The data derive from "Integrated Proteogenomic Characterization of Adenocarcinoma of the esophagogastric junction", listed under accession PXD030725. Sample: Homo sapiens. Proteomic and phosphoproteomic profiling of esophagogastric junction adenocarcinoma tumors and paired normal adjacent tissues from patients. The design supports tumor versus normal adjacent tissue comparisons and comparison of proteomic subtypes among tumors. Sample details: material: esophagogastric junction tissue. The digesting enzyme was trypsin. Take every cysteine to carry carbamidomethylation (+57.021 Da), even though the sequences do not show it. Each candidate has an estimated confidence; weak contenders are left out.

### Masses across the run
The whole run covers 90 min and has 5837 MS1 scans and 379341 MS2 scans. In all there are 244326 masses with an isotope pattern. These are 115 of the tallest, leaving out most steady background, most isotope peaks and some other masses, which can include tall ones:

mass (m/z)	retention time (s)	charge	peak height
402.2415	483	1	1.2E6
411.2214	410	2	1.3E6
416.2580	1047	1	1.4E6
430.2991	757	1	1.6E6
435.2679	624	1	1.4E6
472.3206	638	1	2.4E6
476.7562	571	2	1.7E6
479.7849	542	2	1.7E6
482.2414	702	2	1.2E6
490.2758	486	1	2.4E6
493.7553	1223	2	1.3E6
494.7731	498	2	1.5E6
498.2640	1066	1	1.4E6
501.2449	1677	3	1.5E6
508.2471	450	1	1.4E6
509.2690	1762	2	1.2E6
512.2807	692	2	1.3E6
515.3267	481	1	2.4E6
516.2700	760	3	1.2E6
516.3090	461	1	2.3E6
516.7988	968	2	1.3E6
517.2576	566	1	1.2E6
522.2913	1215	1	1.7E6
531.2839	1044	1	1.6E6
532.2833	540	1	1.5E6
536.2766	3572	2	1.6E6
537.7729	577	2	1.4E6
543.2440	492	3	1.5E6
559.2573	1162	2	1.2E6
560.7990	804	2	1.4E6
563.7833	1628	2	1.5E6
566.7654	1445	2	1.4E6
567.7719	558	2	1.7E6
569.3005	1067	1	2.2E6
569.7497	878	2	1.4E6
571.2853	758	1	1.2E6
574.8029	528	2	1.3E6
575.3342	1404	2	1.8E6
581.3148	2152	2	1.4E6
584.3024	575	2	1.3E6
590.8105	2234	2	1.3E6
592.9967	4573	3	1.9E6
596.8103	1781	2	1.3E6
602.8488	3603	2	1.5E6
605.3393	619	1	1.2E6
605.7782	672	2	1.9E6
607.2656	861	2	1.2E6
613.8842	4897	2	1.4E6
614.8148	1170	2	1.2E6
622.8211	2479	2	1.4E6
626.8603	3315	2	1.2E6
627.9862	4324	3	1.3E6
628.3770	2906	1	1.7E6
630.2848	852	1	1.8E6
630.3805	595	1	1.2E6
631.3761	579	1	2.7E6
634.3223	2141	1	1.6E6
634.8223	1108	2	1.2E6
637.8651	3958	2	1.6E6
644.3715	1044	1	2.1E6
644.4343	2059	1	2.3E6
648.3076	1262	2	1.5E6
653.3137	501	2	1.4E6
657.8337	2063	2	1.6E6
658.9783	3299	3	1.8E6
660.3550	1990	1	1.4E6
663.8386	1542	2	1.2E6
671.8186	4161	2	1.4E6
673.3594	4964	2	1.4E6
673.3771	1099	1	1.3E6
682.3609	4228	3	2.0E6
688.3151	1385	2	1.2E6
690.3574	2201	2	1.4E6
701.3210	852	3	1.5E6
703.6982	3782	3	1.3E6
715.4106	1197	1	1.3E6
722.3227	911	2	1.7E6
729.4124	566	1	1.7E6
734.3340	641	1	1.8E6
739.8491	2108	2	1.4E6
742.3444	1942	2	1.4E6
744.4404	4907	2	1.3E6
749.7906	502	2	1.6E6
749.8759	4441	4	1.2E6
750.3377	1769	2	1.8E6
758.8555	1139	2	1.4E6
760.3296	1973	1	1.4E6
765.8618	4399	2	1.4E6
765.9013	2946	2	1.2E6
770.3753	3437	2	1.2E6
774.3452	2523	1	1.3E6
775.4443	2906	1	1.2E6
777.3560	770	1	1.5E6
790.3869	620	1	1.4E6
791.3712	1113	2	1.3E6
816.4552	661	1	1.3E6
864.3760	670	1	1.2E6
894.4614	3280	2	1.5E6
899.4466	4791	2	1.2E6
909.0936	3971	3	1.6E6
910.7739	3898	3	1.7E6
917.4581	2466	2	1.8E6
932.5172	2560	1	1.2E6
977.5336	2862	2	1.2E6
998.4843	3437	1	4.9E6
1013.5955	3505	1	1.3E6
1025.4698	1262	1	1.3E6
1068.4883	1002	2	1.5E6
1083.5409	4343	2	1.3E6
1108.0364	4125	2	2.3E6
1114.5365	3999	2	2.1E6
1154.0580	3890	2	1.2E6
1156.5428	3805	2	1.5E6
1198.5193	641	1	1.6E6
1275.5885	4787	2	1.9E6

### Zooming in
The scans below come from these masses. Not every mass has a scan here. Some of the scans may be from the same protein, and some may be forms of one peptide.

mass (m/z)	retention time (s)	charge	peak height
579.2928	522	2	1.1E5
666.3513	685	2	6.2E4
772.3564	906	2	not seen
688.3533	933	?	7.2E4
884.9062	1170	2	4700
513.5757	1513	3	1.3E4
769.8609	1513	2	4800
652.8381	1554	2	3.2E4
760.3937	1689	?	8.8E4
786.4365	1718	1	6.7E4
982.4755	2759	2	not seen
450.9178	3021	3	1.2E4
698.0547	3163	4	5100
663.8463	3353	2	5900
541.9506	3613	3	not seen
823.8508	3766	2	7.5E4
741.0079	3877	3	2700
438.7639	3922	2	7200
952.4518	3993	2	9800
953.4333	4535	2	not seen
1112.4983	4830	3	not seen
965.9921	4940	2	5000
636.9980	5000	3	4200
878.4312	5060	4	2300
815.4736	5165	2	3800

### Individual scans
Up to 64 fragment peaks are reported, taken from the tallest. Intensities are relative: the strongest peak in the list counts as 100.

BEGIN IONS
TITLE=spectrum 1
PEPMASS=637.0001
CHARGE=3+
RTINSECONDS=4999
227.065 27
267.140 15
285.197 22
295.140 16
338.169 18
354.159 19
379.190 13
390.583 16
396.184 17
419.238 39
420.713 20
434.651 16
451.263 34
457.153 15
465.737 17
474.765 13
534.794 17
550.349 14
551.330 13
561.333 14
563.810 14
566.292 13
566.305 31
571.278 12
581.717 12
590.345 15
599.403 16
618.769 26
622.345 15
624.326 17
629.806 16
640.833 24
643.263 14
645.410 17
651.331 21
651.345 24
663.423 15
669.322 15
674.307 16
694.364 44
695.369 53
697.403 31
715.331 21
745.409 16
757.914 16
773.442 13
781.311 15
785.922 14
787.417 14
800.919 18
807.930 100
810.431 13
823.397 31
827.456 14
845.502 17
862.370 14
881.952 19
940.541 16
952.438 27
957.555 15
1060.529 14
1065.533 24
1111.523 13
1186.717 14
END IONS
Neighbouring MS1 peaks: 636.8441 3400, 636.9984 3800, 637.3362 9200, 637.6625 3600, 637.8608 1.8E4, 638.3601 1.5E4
ID: FFTLVHVLEEGAFPFR (prob. 0.99)
Protein: Dedicator of cytokinesis protein 6 (DOCK6, Q96HP0)
Fragment assignments: 295.14 is b2; 396.18 is b3; 419.24 is y3; 451.26 is internal-TLVH; 534.79 is b9-H2O++; 566.31 is y4; 590.35 is b5-H2O; 651.33 is y11++; 694.36 is y6; 745.41 is b6; 807.93 is y14++; 823.40 is y7; 952.44 is y8; 957.56 is b8; 1065.53 is y9

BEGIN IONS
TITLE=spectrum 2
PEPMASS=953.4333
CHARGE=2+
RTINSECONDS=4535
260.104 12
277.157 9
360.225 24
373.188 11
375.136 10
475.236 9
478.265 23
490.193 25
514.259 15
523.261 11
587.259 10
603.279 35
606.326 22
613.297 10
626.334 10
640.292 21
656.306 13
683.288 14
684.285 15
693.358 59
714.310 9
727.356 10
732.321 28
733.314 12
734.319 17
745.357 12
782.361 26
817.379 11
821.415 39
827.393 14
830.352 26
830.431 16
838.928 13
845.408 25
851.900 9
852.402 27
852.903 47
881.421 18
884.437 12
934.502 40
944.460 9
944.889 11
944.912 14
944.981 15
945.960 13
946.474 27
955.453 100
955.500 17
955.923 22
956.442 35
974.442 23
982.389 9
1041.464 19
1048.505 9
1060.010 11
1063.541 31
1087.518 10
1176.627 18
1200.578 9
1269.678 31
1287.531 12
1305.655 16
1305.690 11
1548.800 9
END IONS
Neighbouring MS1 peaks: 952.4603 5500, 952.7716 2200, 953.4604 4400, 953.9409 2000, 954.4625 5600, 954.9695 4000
ID: FVLMQDMCVVCGSFGR (prob. 0.90)
Protein: Histone-lysine N-methyltransferase 2D (KMT2D, O14686)
Fragment assignments: 360.23 is b3; 523.26 is y5; 683.29 is y6; 782.36 is y7; 830.35 is y14++; 881.42 is y8; 944.91 is p-NH3++; 1041.46 is y9; 1287.53 is y11

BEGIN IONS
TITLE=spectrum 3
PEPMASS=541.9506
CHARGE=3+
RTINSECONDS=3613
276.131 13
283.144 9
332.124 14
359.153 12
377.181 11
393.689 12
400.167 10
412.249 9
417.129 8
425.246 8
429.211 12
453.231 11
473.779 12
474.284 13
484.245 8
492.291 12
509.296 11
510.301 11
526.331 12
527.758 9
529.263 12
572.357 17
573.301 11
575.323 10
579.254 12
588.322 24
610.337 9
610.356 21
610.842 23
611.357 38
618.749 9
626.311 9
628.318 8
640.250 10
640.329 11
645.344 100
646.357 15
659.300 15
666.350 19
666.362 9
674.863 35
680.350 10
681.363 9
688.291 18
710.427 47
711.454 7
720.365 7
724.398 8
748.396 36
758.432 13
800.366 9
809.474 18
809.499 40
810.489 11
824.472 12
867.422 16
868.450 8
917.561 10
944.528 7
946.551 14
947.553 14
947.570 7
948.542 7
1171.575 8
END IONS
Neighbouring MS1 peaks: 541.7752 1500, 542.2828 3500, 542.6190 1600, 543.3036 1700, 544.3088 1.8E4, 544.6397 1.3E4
ID: GAFEAMAHVVSLVHR (prob. 0.99)
Protein: Dedicator of cytokinesis protein 6 (DOCK6, Q96HP0)
Fragment assignments: 276.13 is b3; 332.12 is internal-EAM; 473.78 is y8++; 474.28 is y8++ M+1; 509.30 is y9++; 610.34 is y11++; 611.36 is y5; 666.35 is y12-NH3++; 674.86 is y12++; 710.43 is y6; 748.40 is y13++; 809.50 is y7; 946.55 is y8; 947.55 is y8 M+1

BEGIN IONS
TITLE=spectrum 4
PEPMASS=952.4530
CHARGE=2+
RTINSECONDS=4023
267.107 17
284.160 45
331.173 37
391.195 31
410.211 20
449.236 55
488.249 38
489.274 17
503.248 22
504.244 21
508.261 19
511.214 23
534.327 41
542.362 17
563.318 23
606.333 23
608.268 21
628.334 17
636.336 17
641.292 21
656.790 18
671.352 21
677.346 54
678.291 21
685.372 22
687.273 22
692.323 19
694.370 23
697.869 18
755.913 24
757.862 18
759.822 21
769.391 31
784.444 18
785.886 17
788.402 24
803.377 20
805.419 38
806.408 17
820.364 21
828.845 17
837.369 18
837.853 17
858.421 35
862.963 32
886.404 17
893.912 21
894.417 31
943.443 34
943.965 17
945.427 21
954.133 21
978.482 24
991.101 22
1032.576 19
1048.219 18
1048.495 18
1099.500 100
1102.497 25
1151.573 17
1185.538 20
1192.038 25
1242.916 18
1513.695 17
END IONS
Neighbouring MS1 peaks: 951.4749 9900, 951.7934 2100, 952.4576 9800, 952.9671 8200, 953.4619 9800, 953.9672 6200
ID: STLFLDQPGGCHVTCLV (prob. 0.99)
Protein: Tubulin--tyrosine ligase-like protein 12 (TTLL12, Q14166)
Fragment assignments: 284.16 is b3-H2O; 391.20 is y3; 449.24 is b4; 504.24 is internal-FLDQ; 677.35 is b6; 805.42 is b7; 828.85 is b15-NH3++; 837.37 is b15++; 858.42 is y15++; 893.91 is b16++; 894.42 is b16++ M+1; 943.44 is p-H2O++; 945.43 is y8; 1099.50 is y10; 1513.70 is b14

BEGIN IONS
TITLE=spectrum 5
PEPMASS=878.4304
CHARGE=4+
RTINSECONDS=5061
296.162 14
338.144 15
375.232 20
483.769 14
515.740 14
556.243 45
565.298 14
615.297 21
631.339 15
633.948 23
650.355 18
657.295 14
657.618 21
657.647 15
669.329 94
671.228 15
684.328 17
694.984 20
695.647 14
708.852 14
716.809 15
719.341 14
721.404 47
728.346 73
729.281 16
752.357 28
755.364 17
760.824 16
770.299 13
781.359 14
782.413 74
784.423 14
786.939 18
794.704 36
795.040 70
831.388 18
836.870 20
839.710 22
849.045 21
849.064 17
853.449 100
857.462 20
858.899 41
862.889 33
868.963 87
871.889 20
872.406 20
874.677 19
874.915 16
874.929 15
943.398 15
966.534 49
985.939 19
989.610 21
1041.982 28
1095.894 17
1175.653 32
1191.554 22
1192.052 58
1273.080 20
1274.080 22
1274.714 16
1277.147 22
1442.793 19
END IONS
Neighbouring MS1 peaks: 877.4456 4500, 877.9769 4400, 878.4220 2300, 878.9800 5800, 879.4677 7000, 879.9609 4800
ID: HAELGNHAEAAQCMVHAAALVAEYLALLEDHR (prob. 0.90)
Protein: Dedicator of cytokinesis protein 6 (DOCK6, Q96HP0)
Fragment assignments: 338.14 is b3; 483.77 is y8++; 515.74 is b10++; 556.24 is y4; 565.30 is y9++; 631.34 is y17+++; 657.30 is b19+++; 669.33 is y5; 694.98 is b20+++; 760.82 is b14++; 782.41 is y6; 794.70 is b23+++; 795.04 is b23+++ M+1; 849.06 is b24+++; 853.45 is y7; 868.96 is y16-H2O++; 966.53 is y8; 1041.98 is b20++; 1191.55 is b23++; 1192.05 is b23++ M+1; 1273.08 is b24++

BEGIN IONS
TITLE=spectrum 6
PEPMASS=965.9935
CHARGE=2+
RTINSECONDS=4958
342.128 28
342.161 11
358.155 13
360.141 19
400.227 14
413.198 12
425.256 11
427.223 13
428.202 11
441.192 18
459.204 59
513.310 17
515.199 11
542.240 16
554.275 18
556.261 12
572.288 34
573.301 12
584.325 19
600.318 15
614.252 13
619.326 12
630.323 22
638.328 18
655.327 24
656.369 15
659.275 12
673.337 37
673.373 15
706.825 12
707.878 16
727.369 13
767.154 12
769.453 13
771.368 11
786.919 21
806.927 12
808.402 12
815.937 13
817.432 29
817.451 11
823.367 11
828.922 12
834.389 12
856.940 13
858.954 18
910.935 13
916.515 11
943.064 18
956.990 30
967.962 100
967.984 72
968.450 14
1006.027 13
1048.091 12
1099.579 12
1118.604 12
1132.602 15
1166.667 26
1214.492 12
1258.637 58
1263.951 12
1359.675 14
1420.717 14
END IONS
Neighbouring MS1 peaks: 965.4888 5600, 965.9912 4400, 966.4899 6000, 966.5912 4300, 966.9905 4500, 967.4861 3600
ID: EETVLTPVEVAIEDMQK (prob. 0.90)
Protein: Dedicator of cytokinesis protein 6 (DOCK6, Q96HP0)
Fragment assignments: 342.13 is b3-H2O; 360.14 is b3; 441.19 is b4-H2O; 459.20 is b4; 554.28 is b5-H2O; 572.29 is b5; 655.33 is b6-H2O; 673.34 is b6; 834.39 is y7; 956.99 is p-H2O++; 1258.64 is y11; 1359.68 is y12

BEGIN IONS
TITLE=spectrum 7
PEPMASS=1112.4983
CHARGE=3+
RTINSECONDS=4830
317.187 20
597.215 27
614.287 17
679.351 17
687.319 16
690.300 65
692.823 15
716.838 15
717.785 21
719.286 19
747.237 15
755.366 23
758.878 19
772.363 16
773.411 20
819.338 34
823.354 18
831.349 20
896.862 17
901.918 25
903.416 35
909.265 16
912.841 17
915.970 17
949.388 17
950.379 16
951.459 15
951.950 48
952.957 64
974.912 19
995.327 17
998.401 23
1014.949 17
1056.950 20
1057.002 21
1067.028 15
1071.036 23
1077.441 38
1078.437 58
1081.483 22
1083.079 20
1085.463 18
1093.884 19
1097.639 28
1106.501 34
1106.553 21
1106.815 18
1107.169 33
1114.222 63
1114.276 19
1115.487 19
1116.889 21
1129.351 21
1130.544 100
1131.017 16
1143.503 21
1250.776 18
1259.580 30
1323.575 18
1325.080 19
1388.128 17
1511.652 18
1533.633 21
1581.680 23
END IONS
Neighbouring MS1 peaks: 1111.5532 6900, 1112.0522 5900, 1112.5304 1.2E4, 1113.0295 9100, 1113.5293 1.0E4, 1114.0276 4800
ID: LEHEVFDAGEVFGIMQVEEVEEEEDEAAR (prob. 0.90)
Protein: Tubulin--tyrosine ligase-like protein 12 (TTLL12, Q14166)
Fragment assignments: 317.19 is y3; 687.32 is b12++; 690.30 is y6; 717.79 is y12++; 755.37 is b6; 772.36 is b14++; 819.34 is y7; 831.35 is y14++; 896.86 is y15++; 901.92 is b16++; 951.46 is b17++; 1077.44 is y9; 1106.50 is p-H2O+++; 1106.82 is p-NH3+++; 1323.58 is b23++; 1388.13 is b24++; 1533.63 is y13

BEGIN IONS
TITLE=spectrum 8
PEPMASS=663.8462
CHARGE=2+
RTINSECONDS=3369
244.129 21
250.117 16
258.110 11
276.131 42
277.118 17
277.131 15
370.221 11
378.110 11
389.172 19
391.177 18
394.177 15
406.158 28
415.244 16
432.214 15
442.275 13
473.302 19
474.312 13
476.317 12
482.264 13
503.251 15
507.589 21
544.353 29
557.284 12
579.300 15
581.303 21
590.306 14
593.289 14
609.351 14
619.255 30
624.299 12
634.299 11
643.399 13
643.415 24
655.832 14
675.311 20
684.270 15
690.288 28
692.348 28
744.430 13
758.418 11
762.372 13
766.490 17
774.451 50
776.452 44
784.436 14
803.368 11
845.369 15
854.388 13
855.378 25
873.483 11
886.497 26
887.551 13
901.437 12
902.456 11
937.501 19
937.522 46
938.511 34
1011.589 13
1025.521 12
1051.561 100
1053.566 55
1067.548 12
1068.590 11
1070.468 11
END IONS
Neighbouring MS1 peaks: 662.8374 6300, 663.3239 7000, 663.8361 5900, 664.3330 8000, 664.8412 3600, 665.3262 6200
ID: FQNYMVALVNK (prob. 0.99)
Protein: Autophagy-related protein 9A (ATG9A, Q7Z3C6)
Fragment assignments: 244.13 is y2-NH3; 276.13 is b2; 394.18 is internal-YMV; 473.30 is y4; 544.35 is y5; 590.31 is y10++; 643.42 is y6; 684.27 is b5; 774.45 is y7; 854.39 is b7; 937.52 is y8; 1051.56 is y9

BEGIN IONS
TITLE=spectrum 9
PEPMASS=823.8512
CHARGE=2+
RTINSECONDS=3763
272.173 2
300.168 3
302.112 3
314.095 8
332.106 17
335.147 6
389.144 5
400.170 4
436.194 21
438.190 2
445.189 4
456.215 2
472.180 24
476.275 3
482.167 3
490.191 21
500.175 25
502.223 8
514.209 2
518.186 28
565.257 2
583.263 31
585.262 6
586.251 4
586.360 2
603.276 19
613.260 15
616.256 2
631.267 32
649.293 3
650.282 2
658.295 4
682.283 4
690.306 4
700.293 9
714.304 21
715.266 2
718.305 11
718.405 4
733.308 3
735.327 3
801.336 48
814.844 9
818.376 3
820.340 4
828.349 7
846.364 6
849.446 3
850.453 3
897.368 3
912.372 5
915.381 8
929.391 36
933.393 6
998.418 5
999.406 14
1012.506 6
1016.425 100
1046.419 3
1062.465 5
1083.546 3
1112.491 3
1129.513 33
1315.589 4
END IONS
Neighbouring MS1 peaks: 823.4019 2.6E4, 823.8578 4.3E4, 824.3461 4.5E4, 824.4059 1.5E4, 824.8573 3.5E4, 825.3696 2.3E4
ID: VCEELSPESTHPDF (prob. 0.90)
Protein: Dynein axonemal heavy chain 7 (DNAH7, Q8WXX0)
Fragment assignments: 389.14 is b3; 490.19 is a4; 500.18 is b4-H2O; 518.19 is b4; 565.26 is y10++; 603.28 is a5; 613.26 is b5-H2O; 616.26 is y5; 631.27 is b5; 649.29 is internal-PESTHP; 690.31 is a6; 700.29 is b6-H2O; 718.31 is b6; 814.84 is p-H2O++; 929.39 is y8; 998.42 is y9-H2O; 1016.43 is y9; 1129.51 is y10

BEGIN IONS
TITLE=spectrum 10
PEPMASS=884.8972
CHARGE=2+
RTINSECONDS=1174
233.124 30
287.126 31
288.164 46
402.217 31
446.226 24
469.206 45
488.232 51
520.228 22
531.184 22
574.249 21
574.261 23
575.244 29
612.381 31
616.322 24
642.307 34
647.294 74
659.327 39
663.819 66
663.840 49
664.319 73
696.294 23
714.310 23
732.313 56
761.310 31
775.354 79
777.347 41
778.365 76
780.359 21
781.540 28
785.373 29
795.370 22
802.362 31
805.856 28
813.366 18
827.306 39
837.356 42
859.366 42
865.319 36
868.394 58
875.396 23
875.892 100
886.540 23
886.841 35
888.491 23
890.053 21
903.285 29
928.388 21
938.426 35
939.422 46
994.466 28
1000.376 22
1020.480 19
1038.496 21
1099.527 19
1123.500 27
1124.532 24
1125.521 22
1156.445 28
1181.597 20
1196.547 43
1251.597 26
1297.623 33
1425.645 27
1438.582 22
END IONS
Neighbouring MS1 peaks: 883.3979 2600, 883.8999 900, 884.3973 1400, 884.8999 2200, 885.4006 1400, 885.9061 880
ID: SAGQTEASVYQQAEDGK (prob. 0.99)
Protein: Autophagy-related protein 9A (ATG9A, Q7Z3C6)
Fragment assignments: 574.25 is b6; 647.29 is y6; 714.31 is b8-H2O; 732.31 is b8; 775.35 is y7; 777.35 is y14++; 805.86 is y15++; 813.37 is b9-H2O; 875.89 is p-H2O++; 938.43 is y8; 994.47 is b10; 1020.48 is y9-NH3; 1124.53 is y10; 1425.65 is y13

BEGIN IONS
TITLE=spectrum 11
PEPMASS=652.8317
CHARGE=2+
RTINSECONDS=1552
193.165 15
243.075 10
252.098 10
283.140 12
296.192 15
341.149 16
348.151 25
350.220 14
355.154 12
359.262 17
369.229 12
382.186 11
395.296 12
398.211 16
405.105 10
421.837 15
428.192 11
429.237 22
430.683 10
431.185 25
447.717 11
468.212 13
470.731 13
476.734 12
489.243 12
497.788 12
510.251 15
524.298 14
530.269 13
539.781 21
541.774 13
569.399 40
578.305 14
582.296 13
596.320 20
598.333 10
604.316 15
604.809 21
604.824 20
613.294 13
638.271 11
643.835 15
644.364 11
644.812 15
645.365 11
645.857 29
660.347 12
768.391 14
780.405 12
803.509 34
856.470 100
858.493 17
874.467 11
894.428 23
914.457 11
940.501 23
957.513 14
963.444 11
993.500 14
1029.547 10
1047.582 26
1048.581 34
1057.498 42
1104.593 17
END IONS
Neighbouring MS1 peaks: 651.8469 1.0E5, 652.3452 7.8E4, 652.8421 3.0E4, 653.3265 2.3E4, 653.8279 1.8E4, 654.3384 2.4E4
ID: EAFTPVVYHNK (prob. 0.99)
Protein: Dedicator of cytokinesis protein 6 (DOCK6, Q96HP0)
Fragment assignments: 348.15 is b3; 398.21 is y3; 431.19 is b4-H2O; 596.32 is internal-PVVYH; 643.84 is p-H2O++; 660.35 is y5; 856.47 is y7; 940.50 is y8-NH3; 957.51 is y8; 1104.59 is y9

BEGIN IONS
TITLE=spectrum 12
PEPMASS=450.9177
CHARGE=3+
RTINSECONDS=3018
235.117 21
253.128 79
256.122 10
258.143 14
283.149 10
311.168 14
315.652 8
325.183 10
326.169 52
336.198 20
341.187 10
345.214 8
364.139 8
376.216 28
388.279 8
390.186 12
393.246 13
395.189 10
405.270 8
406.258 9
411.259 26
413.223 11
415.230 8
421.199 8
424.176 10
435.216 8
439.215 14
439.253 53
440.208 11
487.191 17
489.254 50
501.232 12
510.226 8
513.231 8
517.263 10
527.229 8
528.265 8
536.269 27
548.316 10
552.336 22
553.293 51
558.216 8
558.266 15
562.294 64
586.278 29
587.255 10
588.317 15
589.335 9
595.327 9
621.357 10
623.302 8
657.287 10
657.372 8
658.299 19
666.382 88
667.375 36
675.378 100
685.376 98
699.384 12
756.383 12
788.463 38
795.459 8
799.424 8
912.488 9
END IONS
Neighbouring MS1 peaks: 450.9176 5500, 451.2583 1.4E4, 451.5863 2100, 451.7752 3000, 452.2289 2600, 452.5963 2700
ID: LPLDINPVVHPH (prob. 0.98)
Protein: Tubulin--tyrosine ligase-like protein 12 (TTLL12, Q14166)
Fragment assignments: 235.12 is y2-H2O; 253.13 is y2; 311.17 is internal-NPV; 325.18 is internal-INP; 326.17 is internal-PLD; 390.19 is y3; 411.26 is a4; 413.22 is y11+++; 439.25 is b4; 489.25 is y4; 552.34 is b5; 553.29 is internal-PLDIN; 562.29 is y10-NH3++; 588.32 is y5; 589.34 is b11-H2O++; 666.38 is b6; 685.38 is y6; 799.42 is y7; 912.49 is y8

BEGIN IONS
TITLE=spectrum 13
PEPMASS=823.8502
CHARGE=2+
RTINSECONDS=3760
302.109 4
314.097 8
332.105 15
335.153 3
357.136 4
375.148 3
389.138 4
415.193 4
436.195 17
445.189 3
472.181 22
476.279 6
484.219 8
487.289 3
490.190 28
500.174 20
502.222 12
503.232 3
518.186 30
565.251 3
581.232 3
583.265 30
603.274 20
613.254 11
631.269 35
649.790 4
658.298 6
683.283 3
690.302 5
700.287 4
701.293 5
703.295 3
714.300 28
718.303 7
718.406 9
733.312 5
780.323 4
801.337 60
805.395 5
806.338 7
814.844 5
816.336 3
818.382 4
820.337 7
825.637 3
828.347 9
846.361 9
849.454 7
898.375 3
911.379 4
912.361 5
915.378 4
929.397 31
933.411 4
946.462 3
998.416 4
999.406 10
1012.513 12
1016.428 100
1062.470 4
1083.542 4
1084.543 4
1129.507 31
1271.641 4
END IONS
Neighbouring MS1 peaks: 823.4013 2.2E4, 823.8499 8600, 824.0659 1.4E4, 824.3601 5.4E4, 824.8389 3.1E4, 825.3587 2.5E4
The same precursor as scan 9 and at about the same time. Shared peaks include that scan's b3, b4, b5, b6, y8, y9, y10 and y10++.
ID: VCEELSPESTHPDF (prob. 0.90)
Protein: Dynein axonemal heavy chain 7 (DNAH7, Q8WXX0)
Fragment assignments: 389.14 is b3; 490.19 is a4; 500.17 is b4-H2O; 518.19 is b4; 565.25 is y10++; 603.27 is a5; 613.25 is b5-H2O; 631.27 is b5; 690.30 is a6; 700.29 is b6-H2O; 703.30 is y6; 718.30 is b6; 814.84 is p-H2O++; 911.38 is y8-H2O; 929.40 is y8; 998.42 is y9-H2O; 1016.43 is y9; 1129.51 is y10

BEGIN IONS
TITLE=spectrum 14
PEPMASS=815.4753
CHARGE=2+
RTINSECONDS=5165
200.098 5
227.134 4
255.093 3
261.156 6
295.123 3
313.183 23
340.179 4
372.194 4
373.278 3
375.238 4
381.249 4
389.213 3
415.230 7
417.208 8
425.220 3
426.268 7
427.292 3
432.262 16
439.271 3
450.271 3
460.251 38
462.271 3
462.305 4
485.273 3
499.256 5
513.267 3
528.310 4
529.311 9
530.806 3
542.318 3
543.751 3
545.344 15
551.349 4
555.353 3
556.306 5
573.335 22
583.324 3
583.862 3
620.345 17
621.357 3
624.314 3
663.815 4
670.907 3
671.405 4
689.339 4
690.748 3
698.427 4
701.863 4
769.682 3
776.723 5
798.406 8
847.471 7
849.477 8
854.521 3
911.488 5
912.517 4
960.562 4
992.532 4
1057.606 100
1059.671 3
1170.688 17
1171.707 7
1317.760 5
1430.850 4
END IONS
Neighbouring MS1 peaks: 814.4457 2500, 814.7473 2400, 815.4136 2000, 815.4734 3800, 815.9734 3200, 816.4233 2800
ID: AQLFIPLNISCLLK (prob. 0.99)
Protein: GATOR1 complex protein DEPDC5 (DEPDC5, O75140)
Fragment assignments: 313.18 is b3; 373.28 is y3; 415.23 is y7-H2O++; 432.26 is a4; 460.25 is b4; 529.31 is y9++; 545.34 is a5; 556.31 is b5-NH3; 573.34 is b5; 620.35 is y5; 847.47 is y7; 960.56 is y8; 1057.61 is y9; 1170.69 is y10; 1317.76 is y11; 1430.85 is y12

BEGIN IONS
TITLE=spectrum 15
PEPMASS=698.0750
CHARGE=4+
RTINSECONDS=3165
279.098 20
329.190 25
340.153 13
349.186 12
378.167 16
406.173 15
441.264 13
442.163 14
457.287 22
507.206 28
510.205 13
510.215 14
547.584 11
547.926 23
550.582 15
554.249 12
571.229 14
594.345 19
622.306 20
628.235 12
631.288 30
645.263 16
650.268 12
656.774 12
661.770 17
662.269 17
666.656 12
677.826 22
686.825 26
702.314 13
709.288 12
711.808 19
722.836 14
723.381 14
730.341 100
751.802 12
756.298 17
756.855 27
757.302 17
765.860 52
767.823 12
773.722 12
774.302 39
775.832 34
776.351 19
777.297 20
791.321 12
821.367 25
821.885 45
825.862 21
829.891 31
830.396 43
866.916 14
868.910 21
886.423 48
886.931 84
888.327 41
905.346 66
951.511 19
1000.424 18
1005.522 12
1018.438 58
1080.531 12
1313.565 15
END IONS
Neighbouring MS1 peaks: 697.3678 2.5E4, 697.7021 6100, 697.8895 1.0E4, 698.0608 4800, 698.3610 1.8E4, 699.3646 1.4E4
ID: QLDQCEMILQASEYEDLEHKPGR (prob. 0.99)
Protein: 5'-deoxynucleotidase HDDC2 (HDDC2, Q7Z4H3)
Fragment assignments: 329.19 is y3; 340.15 is b3-NH3; 457.29 is y4; 594.35 is y5; 622.31 is y10++; 628.24 is b5-NH3; 645.26 is b5; 677.83 is y11-H2O++; 686.83 is y11++; 723.38 is y6; 730.34 is y12++; 756.30 is b6-H2O; 756.86 is y13-H2O++; 765.86 is y13++; 774.30 is b6; 821.37 is y14-NH3++; 829.89 is y14++; 830.40 is y14++ M+1; 886.42 is y15++; 886.93 is y15++ M+1; 888.33 is b7-NH3; 905.35 is b7; 951.51 is y8; 1000.42 is b8-H2O; 1018.44 is b8; 1080.53 is y9; 1313.57 is b11-NH3

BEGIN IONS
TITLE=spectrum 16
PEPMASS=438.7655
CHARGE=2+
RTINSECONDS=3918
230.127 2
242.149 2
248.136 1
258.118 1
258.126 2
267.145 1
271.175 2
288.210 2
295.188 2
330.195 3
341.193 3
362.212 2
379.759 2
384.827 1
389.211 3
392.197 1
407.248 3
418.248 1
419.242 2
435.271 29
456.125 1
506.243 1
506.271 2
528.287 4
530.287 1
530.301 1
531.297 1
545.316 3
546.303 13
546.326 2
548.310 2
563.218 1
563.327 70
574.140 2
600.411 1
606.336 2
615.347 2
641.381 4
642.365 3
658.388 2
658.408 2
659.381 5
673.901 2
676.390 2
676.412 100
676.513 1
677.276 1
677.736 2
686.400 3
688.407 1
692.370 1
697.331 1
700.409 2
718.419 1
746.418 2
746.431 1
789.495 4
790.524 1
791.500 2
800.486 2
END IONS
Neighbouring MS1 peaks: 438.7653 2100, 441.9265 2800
ID: SLLQFLR (prob. 0.90)
Protein: 5'-deoxynucleotidase HDDC2 (HDDC2, Q7Z4H3)
Fragment assignments: 242.15 is internal-LQ; 271.18 is y2-NH3; 330.20 is y5-NH3++; 418.25 is y3-NH3; 435.27 is y3; 545.32 is y4-H2O; 546.30 is y4-NH3; 563.33 is y4; 659.38 is y5-NH3; 676.41 is y5; 789.50 is y6

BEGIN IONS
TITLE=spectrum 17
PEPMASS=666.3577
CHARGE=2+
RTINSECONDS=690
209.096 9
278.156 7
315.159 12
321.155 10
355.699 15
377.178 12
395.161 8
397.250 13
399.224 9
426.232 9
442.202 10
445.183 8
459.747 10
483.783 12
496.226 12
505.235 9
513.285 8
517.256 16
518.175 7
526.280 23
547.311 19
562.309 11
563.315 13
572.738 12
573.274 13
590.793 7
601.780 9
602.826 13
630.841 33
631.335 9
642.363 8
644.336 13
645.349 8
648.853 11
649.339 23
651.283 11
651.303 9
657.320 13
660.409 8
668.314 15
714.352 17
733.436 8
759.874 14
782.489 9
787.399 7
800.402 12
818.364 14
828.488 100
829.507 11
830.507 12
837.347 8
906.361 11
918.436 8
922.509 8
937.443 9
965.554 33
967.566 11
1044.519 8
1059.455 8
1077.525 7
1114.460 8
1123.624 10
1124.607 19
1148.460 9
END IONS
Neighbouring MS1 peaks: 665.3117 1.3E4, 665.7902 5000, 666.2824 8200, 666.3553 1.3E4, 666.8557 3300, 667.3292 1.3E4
ID: AHGTHPAISTLAR (prob. 0.99)
Protein: Dedicator of cytokinesis protein 6 (DOCK6, Q96HP0)
Fragment assignments: 547.31 is y5; 562.31 is y11++; 630.84 is y12++; 660.41 is y6; 828.49 is y8; 965.55 is y9; 1123.62 is y11

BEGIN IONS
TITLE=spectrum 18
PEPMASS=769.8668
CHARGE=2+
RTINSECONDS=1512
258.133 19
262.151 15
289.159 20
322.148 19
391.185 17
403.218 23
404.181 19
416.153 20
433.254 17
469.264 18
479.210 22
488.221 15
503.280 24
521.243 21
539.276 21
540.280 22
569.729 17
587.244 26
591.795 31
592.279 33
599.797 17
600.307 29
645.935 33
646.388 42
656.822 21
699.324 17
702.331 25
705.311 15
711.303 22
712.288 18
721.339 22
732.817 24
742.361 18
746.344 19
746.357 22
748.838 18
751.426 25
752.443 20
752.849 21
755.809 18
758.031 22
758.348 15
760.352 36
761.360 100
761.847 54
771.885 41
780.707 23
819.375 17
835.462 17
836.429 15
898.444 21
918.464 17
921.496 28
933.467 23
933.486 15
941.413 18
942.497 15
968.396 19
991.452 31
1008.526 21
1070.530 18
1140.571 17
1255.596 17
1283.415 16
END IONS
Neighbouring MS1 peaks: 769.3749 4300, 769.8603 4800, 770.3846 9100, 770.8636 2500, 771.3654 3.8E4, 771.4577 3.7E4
ID: HFNELEHELQSR (prob. 0.60) / something unlisted (prob. 0.40)
Protein: Autophagy-related protein 9A (ATG9A, Q7Z3C6), if the peptide is right
Fragment assignments: 262.15 is y2; 761.36 is p-NH3++; 898.44 is y7; 1140.57 is y9

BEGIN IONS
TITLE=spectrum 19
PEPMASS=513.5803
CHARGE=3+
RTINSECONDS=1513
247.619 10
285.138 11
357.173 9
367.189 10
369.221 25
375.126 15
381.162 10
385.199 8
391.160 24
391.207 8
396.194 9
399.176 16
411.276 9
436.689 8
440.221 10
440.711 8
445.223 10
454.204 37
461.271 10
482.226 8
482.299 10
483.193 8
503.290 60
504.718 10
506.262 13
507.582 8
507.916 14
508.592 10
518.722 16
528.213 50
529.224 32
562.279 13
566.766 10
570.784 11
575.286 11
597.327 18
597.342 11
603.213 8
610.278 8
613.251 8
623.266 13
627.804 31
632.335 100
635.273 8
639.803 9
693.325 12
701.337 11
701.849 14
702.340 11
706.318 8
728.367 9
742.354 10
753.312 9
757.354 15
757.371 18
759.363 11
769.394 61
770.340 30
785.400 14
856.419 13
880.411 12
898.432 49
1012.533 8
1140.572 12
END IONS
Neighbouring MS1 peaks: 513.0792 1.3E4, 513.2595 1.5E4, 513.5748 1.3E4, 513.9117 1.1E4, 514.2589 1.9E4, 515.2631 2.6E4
ID: HFNELEHELQSR (prob. 0.99)
Protein: Autophagy-related protein 9A (ATG9A, Q7Z3C6)
Fragment assignments: 285.14 is b2; 357.17 is internal-NEL; 381.16 is b3-H2O; 385.20 is y6++; 391.16 is internal-FNE; 399.18 is b3; 440.71 is y7-H2O++; 454.20 is b7++; 503.29 is y4; 506.26 is y8++; 507.58 is p-H2O+++; 507.92 is p-H2O+++ M+1; 518.72 is b8++; 528.21 is b4; 562.28 is y9-NH3++; 570.78 is y9++; 627.80 is y10++; 632.34 is y5; 701.34 is y11++; 753.31 is b6-NH3; 769.39 is y6; 770.34 is b6; 880.41 is y7-H2O; 898.43 is y7; 1140.57 is y9

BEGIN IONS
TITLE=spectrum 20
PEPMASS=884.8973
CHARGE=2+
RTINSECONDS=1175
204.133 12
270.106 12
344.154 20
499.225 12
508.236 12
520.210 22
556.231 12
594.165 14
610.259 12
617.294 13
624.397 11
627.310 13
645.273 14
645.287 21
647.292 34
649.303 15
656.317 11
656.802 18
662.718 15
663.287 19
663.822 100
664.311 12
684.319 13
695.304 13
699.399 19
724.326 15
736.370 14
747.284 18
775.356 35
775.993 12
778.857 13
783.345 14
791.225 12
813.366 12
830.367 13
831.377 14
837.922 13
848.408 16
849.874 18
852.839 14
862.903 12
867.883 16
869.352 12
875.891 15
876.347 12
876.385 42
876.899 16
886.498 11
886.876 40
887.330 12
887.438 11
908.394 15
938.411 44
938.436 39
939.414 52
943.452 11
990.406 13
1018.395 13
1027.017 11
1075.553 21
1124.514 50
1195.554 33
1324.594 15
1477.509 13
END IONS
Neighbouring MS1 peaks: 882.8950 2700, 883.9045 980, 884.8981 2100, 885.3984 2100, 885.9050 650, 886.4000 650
Same precursor as scan 10 and at about the same time. Shared peaks include scan 10's y6, y7, y8 and y10.
ID: SAGQTEASVYQQAEDGK (prob. 0.99)
Protein: Autophagy-related protein 9A (ATG9A, Q7Z3C6)
Fragment assignments: 204.13 is y2; 344.15 is b4; 556.23 is b6-H2O; 645.29 is b7; 647.29 is y6; 775.36 is y7; 813.37 is b9-H2O; 831.38 is b9; 875.89 is p-H2O++; 876.39 is p-NH3++; 938.41 is y8; 939.41 is y8 M+1; 1124.51 is y10; 1195.55 is y11; 1324.59 is y12

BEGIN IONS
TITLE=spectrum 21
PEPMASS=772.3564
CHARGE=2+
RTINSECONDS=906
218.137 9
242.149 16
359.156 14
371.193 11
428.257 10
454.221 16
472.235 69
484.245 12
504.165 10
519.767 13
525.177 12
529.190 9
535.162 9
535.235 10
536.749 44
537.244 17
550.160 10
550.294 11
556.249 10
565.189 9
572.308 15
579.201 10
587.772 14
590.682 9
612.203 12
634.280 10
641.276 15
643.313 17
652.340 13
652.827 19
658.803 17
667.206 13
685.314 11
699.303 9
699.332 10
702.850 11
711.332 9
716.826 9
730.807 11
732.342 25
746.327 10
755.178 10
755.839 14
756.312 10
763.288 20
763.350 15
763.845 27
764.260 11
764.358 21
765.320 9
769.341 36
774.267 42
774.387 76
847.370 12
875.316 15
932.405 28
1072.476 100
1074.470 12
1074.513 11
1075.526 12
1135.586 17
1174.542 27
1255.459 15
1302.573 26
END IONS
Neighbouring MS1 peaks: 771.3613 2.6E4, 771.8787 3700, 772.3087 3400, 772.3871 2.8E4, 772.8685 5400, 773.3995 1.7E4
ID: LQETPQDCSGGPVR (prob. 0.99)
Protein: Histone-lysine N-methyltransferase 2D (KMT2D, O14686)
Fragment assignments: 242.15 is b2; 359.16 is internal-QET; 371.19 is b3; 428.26 is y4; 454.22 is b4-H2O; 472.24 is b4; 536.75 is y10++; 572.31 is y6; 732.34 is y7; 763.35 is p-H2O++; 763.85 is p-NH3++; 847.37 is y8; 1072.48 is y10; 1302.57 is y12

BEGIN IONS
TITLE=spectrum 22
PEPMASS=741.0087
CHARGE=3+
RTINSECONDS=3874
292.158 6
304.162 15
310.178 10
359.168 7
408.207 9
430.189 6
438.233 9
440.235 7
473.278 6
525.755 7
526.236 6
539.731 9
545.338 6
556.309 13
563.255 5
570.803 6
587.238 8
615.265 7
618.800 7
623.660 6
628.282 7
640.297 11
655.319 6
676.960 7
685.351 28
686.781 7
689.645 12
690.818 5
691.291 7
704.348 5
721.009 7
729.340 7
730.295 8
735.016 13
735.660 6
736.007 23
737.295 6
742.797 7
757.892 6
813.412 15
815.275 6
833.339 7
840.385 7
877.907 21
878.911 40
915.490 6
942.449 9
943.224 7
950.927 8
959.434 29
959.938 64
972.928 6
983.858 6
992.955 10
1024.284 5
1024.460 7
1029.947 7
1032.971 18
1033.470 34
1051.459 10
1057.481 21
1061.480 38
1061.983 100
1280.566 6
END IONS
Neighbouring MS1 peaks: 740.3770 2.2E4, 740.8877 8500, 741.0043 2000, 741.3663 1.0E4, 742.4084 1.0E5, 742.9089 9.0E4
ID: VGFYGAHFGDLDEQEFVYK (prob. 0.99)
Protein: Dedicator of cytokinesis protein 6 (DOCK6, Q96HP0)
Fragment assignments: 304.16 is b3; 310.18 is y2; 526.24 is b10++; 556.31 is y4; 640.30 is b12++; 685.35 is y5; 735.02 is p-H2O+++; 813.41 is y6; 840.39 is y14-H2O++; 877.91 is y15++; 942.45 is y7; 950.93 is y16-NH3++; 959.43 is y16++; 959.94 is y16++ M+1; 1024.46 is y17-NH3++; 1032.97 is y17++; 1033.47 is b10-H2O; 1051.46 is b10; 1057.48 is y8; 1061.48 is y18++

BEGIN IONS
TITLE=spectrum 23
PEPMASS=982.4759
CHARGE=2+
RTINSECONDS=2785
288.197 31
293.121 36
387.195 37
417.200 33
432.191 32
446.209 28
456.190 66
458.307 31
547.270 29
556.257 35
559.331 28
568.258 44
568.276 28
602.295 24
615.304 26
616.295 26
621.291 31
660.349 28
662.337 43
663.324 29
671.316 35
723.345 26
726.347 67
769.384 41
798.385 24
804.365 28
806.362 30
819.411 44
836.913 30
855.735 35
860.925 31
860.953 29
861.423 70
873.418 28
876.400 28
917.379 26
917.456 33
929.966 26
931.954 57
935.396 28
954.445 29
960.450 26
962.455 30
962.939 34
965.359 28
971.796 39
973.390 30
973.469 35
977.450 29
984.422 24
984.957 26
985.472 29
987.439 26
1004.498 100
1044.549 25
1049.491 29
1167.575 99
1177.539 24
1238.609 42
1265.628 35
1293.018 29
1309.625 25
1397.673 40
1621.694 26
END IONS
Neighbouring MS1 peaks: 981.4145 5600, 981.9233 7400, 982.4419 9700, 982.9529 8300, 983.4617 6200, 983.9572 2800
ID: YQYLSAAYSPVTTDTQR (prob. 0.90)
Protein: Dedicator of cytokinesis protein 6 (DOCK6, Q96HP0)
Fragment assignments: 387.20 is y3-NH3; 417.20 is internal-VTTD; 568.28 is b4; 602.30 is y5-H2O; 726.35 is b6; 836.91 is y15++; 917.46 is y8; 960.45 is b8; 973.47 is p-H2O++; 1004.50 is y9; 1167.58 is y10; 1238.61 is y11; 1309.63 is y12

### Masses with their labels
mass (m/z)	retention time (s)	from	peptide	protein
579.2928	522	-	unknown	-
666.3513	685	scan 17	AHGTHPAISTLAR	DOCK6
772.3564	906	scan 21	LQETPQDCSGGPVR	KMT2D
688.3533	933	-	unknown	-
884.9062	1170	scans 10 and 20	SAGQTEASVYQQAEDGK	ATG9A
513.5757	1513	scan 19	HFNELEHELQSR	ATG9A
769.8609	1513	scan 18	HFNELEHELQSR (uncertain)	ATG9A, if the peptide is right
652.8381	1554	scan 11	EAFTPVVYHNK	DOCK6
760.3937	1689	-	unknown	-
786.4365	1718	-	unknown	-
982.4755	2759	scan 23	YQYLSAAYSPVTTDTQR	DOCK6
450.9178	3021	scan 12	LPLDINPVVHPH	TTLL12
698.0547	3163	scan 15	QLDQCEMILQASEYEDLEHKPGR	HDDC2
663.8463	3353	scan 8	FQNYMVALVNK	ATG9A
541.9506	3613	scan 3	GAFEAMAHVVSLVHR	DOCK6
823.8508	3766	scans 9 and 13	VCEELSPESTHPDF	DNAH7
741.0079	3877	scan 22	VGFYGAHFGDLDEQEFVYK	DOCK6
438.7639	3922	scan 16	SLLQFLR	HDDC2
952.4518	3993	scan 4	STLFLDQPGGCHVTCLV	TTLL12
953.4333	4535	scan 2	FVLMQDMCVVCGSFGR	KMT2D
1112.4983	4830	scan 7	LEHEVFDAGEVFGIMQVEEVEEEEDEAAR	TTLL12
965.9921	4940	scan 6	EETVLTPVEVAIEDMQK	DOCK6
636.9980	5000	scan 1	FFTLVHVLEEGAFPFR	DOCK6
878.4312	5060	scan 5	HAELGNHAEAAQCMVHAAALVAEYLALLEDHR	DOCK6
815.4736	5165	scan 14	AQLFIPLNISCLLK	DEPDC5

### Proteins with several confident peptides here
- Scans 1, 3, 5, 6, 11, 17, 22 and 23: 8 peptides of Dedicator of cytokinesis protein 6 (DOCK6, Q96HP0). These scans cover residues 127-143, 311-323, 601-611, 727-742, 803-817, 1607-1638, 1754-1772 and 1895-1911 of its 2047 residues.
- Scans 2 and 21: 2 peptides of Histone-lysine N-methyltransferase 2D (KMT2D, O14686). These scans cover residues 51-64 and 1373-1388 of its 5537 residues.
- Scans 4, 7 and 12: 3 peptides of Tubulin--tyrosine ligase-like protein 12 (TTLL12, Q14166). These scans cover residues 56-84, 290-301 and 628-644 of its 644 residues.
- Scans 8, 10, 19 and 20: 3 peptides of Autophagy-related protein 9A (ATG9A, Q7Z3C6). These scans cover residues 215-225, 342-353 and 536-552 of its 839 residues. Scan 18 may belong here too.
- Scans 15 and 16: 2 peptides of 5'-deoxynucleotidase HDDC2 (HDDC2, Q7Z4H3). These scans cover residues 16-22 and 141-163 of its 204 residues.